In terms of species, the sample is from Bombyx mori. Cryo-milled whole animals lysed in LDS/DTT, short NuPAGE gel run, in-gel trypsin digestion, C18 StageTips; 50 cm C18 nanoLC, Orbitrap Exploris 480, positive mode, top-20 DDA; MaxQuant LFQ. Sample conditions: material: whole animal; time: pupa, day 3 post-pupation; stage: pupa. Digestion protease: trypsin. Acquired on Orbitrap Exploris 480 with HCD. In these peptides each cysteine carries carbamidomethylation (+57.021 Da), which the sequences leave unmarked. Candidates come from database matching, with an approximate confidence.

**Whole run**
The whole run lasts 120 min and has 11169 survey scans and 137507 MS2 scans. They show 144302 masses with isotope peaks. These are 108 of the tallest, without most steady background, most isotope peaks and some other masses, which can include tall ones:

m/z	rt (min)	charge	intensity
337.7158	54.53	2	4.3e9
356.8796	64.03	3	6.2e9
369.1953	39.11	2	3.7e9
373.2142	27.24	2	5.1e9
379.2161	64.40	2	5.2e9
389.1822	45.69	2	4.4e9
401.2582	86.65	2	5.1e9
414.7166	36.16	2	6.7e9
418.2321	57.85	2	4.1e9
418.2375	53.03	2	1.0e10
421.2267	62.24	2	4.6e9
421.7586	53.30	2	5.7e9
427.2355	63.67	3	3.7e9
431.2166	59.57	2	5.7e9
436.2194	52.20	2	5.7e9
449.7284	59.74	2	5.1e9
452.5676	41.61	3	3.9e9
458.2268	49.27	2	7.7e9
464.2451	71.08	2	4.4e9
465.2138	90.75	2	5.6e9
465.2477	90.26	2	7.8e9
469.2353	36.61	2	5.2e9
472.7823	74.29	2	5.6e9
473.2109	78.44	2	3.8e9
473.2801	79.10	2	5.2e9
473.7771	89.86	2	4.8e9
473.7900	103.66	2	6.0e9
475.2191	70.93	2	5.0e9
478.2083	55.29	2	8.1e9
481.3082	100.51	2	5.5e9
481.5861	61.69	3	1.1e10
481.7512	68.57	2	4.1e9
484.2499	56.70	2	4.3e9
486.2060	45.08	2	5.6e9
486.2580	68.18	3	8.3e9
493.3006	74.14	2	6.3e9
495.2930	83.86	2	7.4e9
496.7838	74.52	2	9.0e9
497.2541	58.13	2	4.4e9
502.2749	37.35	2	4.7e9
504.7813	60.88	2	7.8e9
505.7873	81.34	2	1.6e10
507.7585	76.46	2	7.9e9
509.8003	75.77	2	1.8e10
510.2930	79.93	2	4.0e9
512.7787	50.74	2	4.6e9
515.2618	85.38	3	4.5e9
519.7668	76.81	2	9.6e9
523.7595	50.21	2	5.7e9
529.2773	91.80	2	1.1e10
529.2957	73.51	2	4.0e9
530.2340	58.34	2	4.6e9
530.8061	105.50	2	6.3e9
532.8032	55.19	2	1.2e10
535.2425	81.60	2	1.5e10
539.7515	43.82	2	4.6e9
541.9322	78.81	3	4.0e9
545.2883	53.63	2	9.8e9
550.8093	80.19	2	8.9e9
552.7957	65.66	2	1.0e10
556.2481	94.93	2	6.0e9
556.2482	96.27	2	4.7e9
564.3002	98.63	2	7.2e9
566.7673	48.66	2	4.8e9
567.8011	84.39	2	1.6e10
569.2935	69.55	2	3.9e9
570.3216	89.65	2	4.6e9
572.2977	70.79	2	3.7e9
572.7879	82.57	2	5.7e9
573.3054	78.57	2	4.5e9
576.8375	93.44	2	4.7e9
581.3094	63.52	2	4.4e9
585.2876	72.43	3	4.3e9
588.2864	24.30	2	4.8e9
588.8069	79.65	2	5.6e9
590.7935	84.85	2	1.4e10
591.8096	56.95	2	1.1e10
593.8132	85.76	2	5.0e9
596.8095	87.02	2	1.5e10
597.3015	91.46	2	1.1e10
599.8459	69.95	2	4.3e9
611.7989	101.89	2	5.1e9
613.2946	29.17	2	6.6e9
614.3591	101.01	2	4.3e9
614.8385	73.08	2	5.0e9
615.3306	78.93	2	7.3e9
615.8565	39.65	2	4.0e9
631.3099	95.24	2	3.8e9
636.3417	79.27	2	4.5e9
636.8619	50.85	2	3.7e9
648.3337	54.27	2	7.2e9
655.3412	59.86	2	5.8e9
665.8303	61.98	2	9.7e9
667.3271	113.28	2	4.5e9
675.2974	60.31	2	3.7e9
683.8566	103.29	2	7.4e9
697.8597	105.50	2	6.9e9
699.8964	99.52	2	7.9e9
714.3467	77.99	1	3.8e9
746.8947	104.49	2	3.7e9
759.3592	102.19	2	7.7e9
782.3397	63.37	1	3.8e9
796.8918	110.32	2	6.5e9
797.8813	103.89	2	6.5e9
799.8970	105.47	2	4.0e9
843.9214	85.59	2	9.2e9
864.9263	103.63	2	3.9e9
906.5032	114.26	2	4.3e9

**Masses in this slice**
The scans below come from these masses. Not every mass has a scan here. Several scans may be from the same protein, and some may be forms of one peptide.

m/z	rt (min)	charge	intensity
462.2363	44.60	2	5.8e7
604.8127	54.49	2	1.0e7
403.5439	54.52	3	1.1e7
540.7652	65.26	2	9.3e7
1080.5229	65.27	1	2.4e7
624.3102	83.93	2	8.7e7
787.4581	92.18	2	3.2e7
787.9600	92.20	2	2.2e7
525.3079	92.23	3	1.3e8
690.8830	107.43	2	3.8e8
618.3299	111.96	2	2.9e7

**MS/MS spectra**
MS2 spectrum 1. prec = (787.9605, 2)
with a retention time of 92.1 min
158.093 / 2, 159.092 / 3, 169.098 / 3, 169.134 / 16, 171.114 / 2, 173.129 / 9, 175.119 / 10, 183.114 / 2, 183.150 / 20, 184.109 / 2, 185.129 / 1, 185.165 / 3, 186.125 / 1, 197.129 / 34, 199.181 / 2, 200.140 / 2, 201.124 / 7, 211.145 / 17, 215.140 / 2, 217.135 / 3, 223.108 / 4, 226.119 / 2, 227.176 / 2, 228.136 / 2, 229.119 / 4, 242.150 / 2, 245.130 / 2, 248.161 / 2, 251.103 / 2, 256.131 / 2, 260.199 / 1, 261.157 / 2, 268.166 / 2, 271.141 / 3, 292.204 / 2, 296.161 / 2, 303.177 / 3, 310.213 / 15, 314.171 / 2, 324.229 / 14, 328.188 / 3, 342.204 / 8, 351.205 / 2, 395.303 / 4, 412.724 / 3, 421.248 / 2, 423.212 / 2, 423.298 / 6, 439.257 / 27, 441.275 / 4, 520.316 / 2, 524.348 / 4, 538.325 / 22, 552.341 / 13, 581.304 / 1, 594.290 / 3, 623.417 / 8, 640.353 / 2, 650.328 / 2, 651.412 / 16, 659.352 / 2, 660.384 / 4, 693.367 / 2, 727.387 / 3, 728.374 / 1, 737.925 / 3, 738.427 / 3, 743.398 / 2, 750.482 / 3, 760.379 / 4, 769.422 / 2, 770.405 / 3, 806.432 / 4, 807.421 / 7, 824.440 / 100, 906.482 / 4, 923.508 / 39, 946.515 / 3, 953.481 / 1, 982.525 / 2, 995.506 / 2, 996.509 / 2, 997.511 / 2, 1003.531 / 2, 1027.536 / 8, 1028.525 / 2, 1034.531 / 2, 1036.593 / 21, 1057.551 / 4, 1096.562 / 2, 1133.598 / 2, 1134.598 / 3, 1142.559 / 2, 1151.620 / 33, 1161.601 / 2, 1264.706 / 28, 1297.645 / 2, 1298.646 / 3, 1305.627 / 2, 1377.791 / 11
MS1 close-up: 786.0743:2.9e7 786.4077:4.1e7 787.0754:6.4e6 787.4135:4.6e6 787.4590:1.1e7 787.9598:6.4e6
Fragment ions:
y7 824.440
y8 923.508
b2 197.129
y10 1151.620
y11 1264.706
PILD internal 439.257
b5 538.325
y9 1036.593
PI-CO internal 183.150
PI internal 211.145
a2 169.134
b6 651.412
b3 310.213
PIL internal 324.229
PILDI internal 552.341
y12 1377.791
y1 175.119
SI-CO internal 173.129
a6 623.417
ILD internal 342.204
SI internal 201.124
y7-NH3 807.421
b4 423.298
LD internal 229.119
y8-NH3 906.482
a4 395.303
LDIV internal 441.275
y7-H2O 806.432
y6 727.387
b7 750.482
y7^2 412.724
y13^2 isotope 738.427
y13^2 737.925
y10-NH3 1134.598
DIV internal 328.188
y2 303.177
b5-H2O 520.316
y5 640.353
IL-CO internal 199.181
y3-NH3 423.212
b3-H2O 292.204
PSSIHQ internal 650.328
SI-H2O internal 183.114
y1-NH3 158.093
IL internal 227.176
Potential peptides:
  VPILDIVPSSIHQR via the M+1 peak	0.99
Protein: Fructose-1,6-bisphosphatase isozyme 2 (732915, Q1HQ57)

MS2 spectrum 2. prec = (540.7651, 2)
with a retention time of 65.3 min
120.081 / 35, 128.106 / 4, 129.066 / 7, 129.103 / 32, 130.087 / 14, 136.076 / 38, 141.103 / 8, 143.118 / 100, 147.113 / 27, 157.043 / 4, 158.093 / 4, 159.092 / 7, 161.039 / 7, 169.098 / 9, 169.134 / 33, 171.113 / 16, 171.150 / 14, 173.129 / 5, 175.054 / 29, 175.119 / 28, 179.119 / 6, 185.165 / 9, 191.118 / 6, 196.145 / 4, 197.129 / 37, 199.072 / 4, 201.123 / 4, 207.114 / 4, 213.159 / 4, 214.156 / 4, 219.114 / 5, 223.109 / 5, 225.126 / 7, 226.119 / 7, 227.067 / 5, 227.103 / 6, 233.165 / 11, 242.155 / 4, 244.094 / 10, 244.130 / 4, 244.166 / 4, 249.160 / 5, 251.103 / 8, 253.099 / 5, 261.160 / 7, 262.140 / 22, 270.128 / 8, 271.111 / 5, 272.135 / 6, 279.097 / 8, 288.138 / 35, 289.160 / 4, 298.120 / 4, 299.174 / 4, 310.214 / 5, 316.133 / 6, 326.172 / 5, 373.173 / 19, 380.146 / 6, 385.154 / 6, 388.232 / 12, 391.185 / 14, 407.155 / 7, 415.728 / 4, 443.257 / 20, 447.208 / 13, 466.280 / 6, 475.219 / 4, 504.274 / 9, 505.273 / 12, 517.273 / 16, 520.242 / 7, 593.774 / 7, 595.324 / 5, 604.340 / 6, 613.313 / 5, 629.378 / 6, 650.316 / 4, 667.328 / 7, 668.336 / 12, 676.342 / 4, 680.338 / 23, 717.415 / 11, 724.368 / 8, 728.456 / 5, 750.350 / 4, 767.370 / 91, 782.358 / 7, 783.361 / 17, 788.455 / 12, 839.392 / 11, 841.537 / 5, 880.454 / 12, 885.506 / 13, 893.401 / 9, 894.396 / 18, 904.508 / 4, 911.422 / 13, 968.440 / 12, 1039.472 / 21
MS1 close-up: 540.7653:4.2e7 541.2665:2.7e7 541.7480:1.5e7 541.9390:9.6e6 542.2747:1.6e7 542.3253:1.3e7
Fragment ions:
a2 143.118
immonium Y 136.076
y1-H2O 129.103
y1 147.113
y2 262.140
y3-H2O 373.173
b2 171.113
y3 391.185
y1-NH3 130.087
y7-NH3 893.401
y4 504.274
y6 782.358
y5 667.328
QDY internal 407.155
LQDY internal 520.242
b3 299.174
y2-H2O 244.130
Potential peptides:
  GLQDYIEDK	0.99
Protein: Fructose-1,6-bisphosphatase isozyme 2 (732915, Q1HQ57)

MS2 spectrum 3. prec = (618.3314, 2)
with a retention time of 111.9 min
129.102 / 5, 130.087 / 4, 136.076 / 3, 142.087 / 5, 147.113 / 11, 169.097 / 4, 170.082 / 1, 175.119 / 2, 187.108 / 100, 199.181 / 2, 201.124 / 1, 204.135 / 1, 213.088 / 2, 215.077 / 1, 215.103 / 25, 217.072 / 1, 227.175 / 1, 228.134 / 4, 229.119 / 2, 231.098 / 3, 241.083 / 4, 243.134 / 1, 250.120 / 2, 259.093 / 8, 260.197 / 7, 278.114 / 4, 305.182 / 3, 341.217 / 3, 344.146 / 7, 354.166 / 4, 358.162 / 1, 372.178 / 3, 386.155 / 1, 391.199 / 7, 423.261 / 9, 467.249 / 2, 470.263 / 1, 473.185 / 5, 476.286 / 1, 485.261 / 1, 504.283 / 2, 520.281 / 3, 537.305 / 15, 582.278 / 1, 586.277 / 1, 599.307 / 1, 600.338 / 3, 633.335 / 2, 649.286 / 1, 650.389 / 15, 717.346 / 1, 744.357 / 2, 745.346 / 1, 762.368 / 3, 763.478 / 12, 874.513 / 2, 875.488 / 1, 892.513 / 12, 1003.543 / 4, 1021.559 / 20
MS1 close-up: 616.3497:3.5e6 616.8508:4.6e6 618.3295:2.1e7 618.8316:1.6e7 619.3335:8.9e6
Fragment ions:
a2 187.108
b2 215.103
y8 1021.559
y4 537.305
y5 650.389
y6 763.478
y7 892.513
y1 147.113
y3 423.261
EE internal 259.093
LNY internal 391.199
b3 344.146
y2 260.197
y1-H2O 129.102
b4 473.185
y1-NH3 130.087
LN internal 228.134
y8-H2O 1003.543
EEL-H2O internal 354.166
EE-H2O internal 241.083
NY internal 278.114
EEL internal 372.178
immonium Y 136.076
y4-NH3 520.281
LLN internal 341.217
EE-CO internal 231.098
VE internal 229.119
LLNY internal 504.283
NY-CO internal 250.120
y7-H2O 874.513
LL-CO internal 199.181
LL internal 227.175
VE-CO internal 201.124
y7-NH3 875.488
EL internal 243.134
VEE internal 358.162
b5 586.277
ELLN internal 470.263
EELL internal 485.261
Potential peptides:
  DVEELLNYLK	0.99
Protein: Fructose-1,6-bisphosphatase isozyme 2 (732915, Q1HQ57)

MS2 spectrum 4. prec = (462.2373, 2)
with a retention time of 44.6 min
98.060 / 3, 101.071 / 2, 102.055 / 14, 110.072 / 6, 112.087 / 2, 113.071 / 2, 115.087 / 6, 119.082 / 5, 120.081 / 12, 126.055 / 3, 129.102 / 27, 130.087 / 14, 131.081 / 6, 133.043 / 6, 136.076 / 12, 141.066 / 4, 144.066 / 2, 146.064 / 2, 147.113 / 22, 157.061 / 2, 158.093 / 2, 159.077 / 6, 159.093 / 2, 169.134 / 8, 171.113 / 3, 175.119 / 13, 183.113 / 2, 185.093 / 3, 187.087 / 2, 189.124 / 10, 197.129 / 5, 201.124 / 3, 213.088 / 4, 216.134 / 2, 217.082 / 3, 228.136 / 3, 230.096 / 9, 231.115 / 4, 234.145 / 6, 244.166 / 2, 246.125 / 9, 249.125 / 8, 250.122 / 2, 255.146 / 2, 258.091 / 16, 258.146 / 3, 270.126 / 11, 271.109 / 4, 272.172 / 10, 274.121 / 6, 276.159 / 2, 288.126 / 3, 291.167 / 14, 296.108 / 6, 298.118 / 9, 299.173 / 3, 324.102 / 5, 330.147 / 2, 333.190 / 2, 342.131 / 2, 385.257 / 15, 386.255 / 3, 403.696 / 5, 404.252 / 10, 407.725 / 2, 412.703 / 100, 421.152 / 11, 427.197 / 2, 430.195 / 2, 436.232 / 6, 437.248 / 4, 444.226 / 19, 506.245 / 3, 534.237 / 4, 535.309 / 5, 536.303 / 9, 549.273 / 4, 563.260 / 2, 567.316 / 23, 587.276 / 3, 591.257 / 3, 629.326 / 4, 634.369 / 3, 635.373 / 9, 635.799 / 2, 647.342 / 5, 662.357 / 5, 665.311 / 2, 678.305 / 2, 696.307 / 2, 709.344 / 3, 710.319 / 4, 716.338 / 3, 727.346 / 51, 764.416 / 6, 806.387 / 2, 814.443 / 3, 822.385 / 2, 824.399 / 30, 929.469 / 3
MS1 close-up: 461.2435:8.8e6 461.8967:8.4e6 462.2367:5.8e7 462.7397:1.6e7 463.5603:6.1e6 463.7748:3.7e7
Fragment ions:
y7^2 412.703
y6 727.346
y7 824.399
y1-H2O 129.102
y5 567.316
y1 147.113
PC internal 258.091
y3 291.167
y1-NH3 130.087
immonium Y 136.076
PCY internal 421.152
y4 404.252
PC-CO internal 230.096
a2 169.134
y2 234.145
immonium C(cam) 133.043
CY-CO internal 296.108
b2 197.129
y7-H2O^2 403.696
CY internal 324.102
PCYL internal 534.237
y6-NH3 710.319
PCYLG internal 591.257
LGS internal 258.146
LG internal 171.113
y7-H2O 806.387
y2-H2O 216.134
Potential peptides:
  VPCYLGSK	0.99
Protein: Fructose-1,6-bisphosphatase isozyme 2 (732915, Q1HQ57)

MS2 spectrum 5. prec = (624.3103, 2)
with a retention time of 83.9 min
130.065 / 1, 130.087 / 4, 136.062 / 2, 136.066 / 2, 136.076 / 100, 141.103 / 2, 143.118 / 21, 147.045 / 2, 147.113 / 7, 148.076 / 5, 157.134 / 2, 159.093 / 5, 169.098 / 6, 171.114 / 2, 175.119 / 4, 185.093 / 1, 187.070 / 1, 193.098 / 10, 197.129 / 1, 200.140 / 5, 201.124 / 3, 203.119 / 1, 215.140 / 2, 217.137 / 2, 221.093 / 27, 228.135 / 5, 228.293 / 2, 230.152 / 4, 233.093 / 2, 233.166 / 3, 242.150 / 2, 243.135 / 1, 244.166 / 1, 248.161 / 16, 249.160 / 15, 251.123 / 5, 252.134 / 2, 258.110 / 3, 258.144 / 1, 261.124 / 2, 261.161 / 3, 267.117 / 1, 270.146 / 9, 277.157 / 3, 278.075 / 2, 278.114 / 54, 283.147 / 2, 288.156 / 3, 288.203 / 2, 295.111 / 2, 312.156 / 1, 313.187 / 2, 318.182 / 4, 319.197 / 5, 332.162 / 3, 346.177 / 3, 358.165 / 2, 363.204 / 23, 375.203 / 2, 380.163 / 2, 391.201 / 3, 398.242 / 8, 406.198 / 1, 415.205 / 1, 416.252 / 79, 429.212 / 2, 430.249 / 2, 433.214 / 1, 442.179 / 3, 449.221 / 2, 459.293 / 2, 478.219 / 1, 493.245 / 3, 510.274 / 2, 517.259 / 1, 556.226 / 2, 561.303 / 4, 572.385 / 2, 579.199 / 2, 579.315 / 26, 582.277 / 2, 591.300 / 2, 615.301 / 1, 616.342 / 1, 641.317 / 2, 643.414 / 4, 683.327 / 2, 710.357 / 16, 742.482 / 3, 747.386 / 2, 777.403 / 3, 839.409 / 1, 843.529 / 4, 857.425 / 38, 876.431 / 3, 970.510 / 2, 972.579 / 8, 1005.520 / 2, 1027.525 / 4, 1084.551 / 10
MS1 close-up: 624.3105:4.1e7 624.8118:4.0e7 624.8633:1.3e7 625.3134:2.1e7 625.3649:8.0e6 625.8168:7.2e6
Fragment ions:
immonium Y 136.076
y4 416.252
b3 278.114
y7 857.425
b2 221.093
y5 579.315
a4 363.204
GI-CO internal 143.118
y6 710.357
y2 248.161
a2 193.098
y10 1084.551
PAT internal 270.146
y4-H2O 398.242
y1 147.113
PA internal 169.098
GGI internal 228.135
y3 319.197
y9 1027.525
y5-H2O 561.303
GIF internal 318.182
y1-NH3 130.087
y2-H2O 230.152
YPA internal 332.162
IF internal 261.161
IF-CO internal 233.166
b4 391.201
FMY internal 442.179
YP internal 261.124
PA-CO internal 141.103
PAT-H2O internal 252.134
GI internal 171.114
GIFM internal 449.221
y7^2 429.212
GGIF internal 375.203
y8 970.510
MY internal 295.111
MY-CO internal 267.117
y7-H2O 839.409
parent-H2O^2 615.301
Potential peptides:
  YGGIFMYPATK	0.99
Protein: Fructose-1,6-bisphosphatase isozyme 2 (732915, Q1HQ57)
Likely co-fragmented peptide: YLETVAIQIAK/2 at m/z 624.86, with b2 277.157, b3 406.198, y4 459.293, y6 643.414, y7 742.482, y8 843.529, y9 972.579

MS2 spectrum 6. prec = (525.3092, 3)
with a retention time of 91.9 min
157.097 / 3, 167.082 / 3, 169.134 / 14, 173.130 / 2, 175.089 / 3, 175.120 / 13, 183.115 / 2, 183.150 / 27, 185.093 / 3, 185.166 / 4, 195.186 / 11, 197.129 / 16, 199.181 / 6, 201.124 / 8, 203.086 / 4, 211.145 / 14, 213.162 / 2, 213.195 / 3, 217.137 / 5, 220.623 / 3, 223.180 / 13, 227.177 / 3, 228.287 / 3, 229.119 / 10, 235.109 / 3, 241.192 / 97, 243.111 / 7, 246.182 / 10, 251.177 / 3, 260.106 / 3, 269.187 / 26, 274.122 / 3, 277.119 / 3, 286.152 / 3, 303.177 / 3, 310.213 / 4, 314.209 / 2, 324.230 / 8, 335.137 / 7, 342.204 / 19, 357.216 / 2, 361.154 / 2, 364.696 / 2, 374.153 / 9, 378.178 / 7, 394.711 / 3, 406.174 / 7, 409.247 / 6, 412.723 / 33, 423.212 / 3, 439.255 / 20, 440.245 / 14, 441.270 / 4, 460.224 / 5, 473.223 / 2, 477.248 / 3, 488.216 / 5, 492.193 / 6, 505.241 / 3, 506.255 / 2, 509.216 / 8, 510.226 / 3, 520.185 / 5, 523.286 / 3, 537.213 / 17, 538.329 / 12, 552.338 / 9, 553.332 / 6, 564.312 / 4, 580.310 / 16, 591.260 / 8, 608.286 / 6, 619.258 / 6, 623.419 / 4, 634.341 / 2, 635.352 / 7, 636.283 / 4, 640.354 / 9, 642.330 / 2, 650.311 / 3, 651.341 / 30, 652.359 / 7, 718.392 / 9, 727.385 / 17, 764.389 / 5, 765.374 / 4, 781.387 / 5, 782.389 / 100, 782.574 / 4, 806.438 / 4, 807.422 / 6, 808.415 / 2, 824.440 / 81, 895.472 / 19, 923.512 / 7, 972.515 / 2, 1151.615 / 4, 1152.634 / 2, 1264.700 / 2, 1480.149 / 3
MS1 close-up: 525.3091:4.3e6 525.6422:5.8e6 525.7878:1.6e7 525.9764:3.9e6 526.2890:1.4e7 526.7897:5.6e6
Fragment ions:
y7 824.440
y7^2 412.723
PILD internal 439.255
ILD internal 342.204
y6 727.385
b2 197.129
a2 169.134
y1 175.120
b5 538.329
y5 640.354
PILDI internal 552.338
PIL internal 324.230
y8 923.512
y7-NH3 807.422
b3 310.213
y10 1151.615
LDIV internal 441.270
y7-H2O 806.438
y2 303.177
y3^2 220.623
y3-NH3 423.212
y2-NH3 286.152
y11 1264.700
Potential peptides:
  VPILDIVPSSIHQR	0.99
Protein: Fructose-1,6-bisphosphatase isozyme 2 (732915, Q1HQ57)

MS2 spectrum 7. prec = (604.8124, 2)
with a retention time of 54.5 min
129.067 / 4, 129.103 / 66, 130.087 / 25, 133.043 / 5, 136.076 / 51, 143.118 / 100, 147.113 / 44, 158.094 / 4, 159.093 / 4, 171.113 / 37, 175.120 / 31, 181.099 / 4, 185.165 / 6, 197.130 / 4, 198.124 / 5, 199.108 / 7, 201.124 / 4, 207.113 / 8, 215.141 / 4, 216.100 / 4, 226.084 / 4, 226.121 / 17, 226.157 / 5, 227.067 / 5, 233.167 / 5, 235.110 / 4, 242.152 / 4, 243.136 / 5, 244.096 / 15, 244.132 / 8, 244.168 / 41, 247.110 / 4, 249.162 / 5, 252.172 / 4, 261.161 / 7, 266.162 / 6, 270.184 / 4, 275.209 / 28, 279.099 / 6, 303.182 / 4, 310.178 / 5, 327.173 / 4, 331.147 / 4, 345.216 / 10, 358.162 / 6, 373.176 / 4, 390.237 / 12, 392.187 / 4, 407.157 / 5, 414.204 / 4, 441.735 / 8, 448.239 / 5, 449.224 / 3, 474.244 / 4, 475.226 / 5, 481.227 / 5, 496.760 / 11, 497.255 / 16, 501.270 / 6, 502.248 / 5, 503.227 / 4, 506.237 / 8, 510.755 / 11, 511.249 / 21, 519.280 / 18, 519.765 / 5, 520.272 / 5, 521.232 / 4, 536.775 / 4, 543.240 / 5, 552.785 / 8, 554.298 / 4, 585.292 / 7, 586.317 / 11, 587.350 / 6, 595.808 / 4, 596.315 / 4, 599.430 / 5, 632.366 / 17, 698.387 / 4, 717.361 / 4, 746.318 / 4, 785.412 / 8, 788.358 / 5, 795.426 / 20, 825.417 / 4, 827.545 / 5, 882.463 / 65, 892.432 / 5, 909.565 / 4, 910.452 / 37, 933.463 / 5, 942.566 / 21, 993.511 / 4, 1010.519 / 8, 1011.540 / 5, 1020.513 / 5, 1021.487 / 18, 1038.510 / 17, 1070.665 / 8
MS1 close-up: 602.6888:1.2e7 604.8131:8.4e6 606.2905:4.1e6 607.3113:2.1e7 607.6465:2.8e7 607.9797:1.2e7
Against scan 2, the neutral mass is about 128.09 Da heavier. Recurring here: scan 2's b2 and y1. Moved by the same mass: scan 2's y2 to 390.237 (y3 here), y3 to 519.280 (y4 here), y4 to 632.366 (y5 here), y5 to 795.426 (y6 here), y6 to 910.452 (y7 here).
Fragment ions:
a2 143.118
y1-H2O 129.103
immonium Y 136.076
y1 147.113
b2 171.113
y7 910.452
y2 275.209
y1-NH3 130.087
y8-NH3^2 511.249
y6 795.426
y8-NH3 1021.487
y4 519.280
y8 1038.510
y5 632.366
y3 390.237
y8-H2O^2 510.755
DK internal 244.132
DY internal 279.099
y4-H2O 501.270
IED internal 358.162
QDY internal 407.157
y8-H2O 1020.513
y8^2 519.765
y4-NH3 502.248
IE internal 243.136
parent-H2O^2 isotope 596.315
parent-H2O^2 595.808
b4 414.204
EDK internal 373.176
IE-CO internal 215.141
LQ internal 242.152
Potential peptides:
  GLQDYIEDKK	0.99
Protein: Fructose-1,6-bisphosphatase isozyme 2 (732915, Q1HQ57)

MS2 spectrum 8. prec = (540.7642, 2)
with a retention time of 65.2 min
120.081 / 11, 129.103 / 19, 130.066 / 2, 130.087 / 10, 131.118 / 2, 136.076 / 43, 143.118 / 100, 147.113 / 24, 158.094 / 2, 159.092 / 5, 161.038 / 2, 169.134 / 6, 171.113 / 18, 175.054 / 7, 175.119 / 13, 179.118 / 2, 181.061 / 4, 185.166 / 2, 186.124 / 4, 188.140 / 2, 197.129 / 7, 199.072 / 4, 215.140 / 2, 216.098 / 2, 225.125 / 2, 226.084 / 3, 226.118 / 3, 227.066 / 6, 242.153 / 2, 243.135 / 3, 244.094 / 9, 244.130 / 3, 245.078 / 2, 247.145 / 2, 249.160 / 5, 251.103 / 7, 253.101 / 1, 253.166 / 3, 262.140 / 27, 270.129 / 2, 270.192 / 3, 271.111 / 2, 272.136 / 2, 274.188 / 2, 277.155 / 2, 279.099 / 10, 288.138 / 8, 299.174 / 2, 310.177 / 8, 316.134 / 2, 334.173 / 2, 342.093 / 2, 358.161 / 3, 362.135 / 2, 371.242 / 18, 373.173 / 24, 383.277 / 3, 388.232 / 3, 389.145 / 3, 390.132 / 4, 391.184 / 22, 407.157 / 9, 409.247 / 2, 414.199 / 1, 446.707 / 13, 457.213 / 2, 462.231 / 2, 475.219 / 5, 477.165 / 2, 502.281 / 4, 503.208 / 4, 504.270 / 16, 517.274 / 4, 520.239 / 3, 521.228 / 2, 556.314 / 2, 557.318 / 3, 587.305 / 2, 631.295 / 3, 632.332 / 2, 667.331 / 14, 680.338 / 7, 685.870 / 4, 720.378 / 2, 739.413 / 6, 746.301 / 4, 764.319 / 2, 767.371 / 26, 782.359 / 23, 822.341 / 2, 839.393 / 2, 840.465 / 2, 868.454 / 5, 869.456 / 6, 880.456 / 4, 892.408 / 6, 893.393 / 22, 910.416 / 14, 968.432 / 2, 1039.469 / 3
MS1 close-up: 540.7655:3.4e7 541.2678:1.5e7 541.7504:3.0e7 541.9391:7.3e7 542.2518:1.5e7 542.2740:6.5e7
Same precursor as scan 2 and at about the same time. Shared peaks include scan 2's b2, b3, y1, y2, y3, y4, y5 and y6.
Fragment ions:
a2 143.118
immonium Y 136.076
y2 262.140
y1 147.113
y3-H2O 373.173
y6 782.359
y3 391.184
y7-NH3 893.393
y1-H2O 129.103
b2 171.113
y4 504.270
y5 667.331
y7 910.416
y7-H2O^2 446.707
y1-NH3 130.087
DY internal 279.099
QD internal 244.094
QDY internal 407.157
DY-CO internal 251.103
ED-H2O internal 227.066
y7-H2O 892.408
YI-CO internal 249.160
IE internal 243.135
IED internal 358.161
LQDY internal 520.239
y2-H2O 244.130
IE-CO internal 215.140
IE-H2O internal 225.125
DYIE internal 521.228
YI internal 277.155
b3 299.174
QD-CO internal 216.098
ED internal 245.078
LQ internal 242.153
y5^2 334.173
b4 414.199
Potential peptides:
  GLQDYIEDK	0.99
Protein: Fructose-1,6-bisphosphatase isozyme 2 (732915, Q1HQ57)

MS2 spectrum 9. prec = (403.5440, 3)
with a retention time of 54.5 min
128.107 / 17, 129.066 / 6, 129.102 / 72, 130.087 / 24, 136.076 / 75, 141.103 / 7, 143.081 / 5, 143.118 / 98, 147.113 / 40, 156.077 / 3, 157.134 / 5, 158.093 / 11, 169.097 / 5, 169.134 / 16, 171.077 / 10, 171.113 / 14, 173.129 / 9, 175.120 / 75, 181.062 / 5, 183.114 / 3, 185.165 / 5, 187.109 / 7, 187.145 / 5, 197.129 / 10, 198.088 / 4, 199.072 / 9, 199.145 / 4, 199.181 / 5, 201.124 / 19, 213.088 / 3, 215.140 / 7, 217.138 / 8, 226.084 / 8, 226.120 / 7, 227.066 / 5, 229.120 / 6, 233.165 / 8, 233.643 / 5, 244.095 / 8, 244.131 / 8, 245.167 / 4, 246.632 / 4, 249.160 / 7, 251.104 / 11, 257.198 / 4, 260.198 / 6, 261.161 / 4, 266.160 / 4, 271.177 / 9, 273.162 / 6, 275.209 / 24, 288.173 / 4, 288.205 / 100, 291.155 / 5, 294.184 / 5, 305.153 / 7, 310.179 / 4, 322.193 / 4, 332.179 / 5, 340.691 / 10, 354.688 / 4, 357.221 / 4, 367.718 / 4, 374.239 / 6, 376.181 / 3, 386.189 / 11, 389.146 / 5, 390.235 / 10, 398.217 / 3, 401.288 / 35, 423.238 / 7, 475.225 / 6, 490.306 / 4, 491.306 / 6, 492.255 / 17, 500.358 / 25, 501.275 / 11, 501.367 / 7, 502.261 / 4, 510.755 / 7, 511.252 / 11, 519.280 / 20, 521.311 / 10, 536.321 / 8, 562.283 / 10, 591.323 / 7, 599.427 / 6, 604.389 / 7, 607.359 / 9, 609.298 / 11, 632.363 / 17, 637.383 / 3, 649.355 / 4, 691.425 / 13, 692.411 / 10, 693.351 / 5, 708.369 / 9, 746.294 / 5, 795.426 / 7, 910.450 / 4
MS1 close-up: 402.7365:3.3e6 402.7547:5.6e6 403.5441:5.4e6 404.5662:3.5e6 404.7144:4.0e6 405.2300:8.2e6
Same neutral mass as scan 7, in a different charge state and at about the same time. The peaks in common include that scan's b2, y1, y2, y3, y4, y5, y6 and y7.
Fragment ions:
a2 143.118
immonium Y 136.076
y1-H2O 129.102
y1 147.113
y1-NH3 130.087
y2 275.209
y4 519.280
y5 632.363
b2 171.113
y8-NH3^2 511.252
y3 390.235
a3 271.177
y3-NH3^2 187.109
y8-H2O^2 510.755
y6 795.426
y2-H2O 257.198
y7 910.450
y6^2 398.217
Potential peptides:
  GLQDYIEDKK	0.99
Protein: Fructose-1,6-bisphosphatase isozyme 2 (732915, Q1HQ57)
Likely co-fragmented peptide: HKDIDVVIIR/3 at m/z 403.24, with y1 175.120, b2 266.160, y2 288.205, y3 401.288, y4 500.358, y5 599.427, b5 609.298, b6 708.369

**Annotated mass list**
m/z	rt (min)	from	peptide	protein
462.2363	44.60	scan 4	VPCYLGSK	Fructose-1,6-bisphosphatase isozyme 2 (Q1HQ57)
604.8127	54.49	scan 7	GLQDYIEDKK	Fructose-1,6-bisphosphatase isozyme 2 (Q1HQ57)
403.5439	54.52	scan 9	GLQDYIEDKK	Fructose-1,6-bisphosphatase isozyme 2 (Q1HQ57)
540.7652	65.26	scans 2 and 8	GLQDYIEDK	Fructose-1,6-bisphosphatase isozyme 2 (Q1HQ57)
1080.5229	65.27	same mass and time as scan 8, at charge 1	GLQDYIEDK	Fructose-1,6-bisphosphatase isozyme 2 (Q1HQ57)
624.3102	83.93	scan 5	YGGIFMYPATK	Fructose-1,6-bisphosphatase isozyme 2 (Q1HQ57)
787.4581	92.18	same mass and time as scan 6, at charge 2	VPILDIVPSSIHQR	Fructose-1,6-bisphosphatase isozyme 2 (Q1HQ57)
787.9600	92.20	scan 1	VPILDIVPSSIHQR via the M+1 peak	Fructose-1,6-bisphosphatase isozyme 2 (Q1HQ57)
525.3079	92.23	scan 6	VPILDIVPSSIHQR	Fructose-1,6-bisphosphatase isozyme 2 (Q1HQ57)
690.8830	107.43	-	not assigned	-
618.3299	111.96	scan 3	DVEELLNYLK	Fructose-1,6-bisphosphatase isozyme 2 (Q1HQ57)

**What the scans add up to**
- Scans 1, 2, 3, 4, 5, 6, 7, 8 and 9: 6 peptides of Fructose-1,6-bisphosphatase isozyme 2 (732915, Q1HQ57). These scans cover residues 227-236, 262-272, 304-325 and 327-336 of its 336 residues.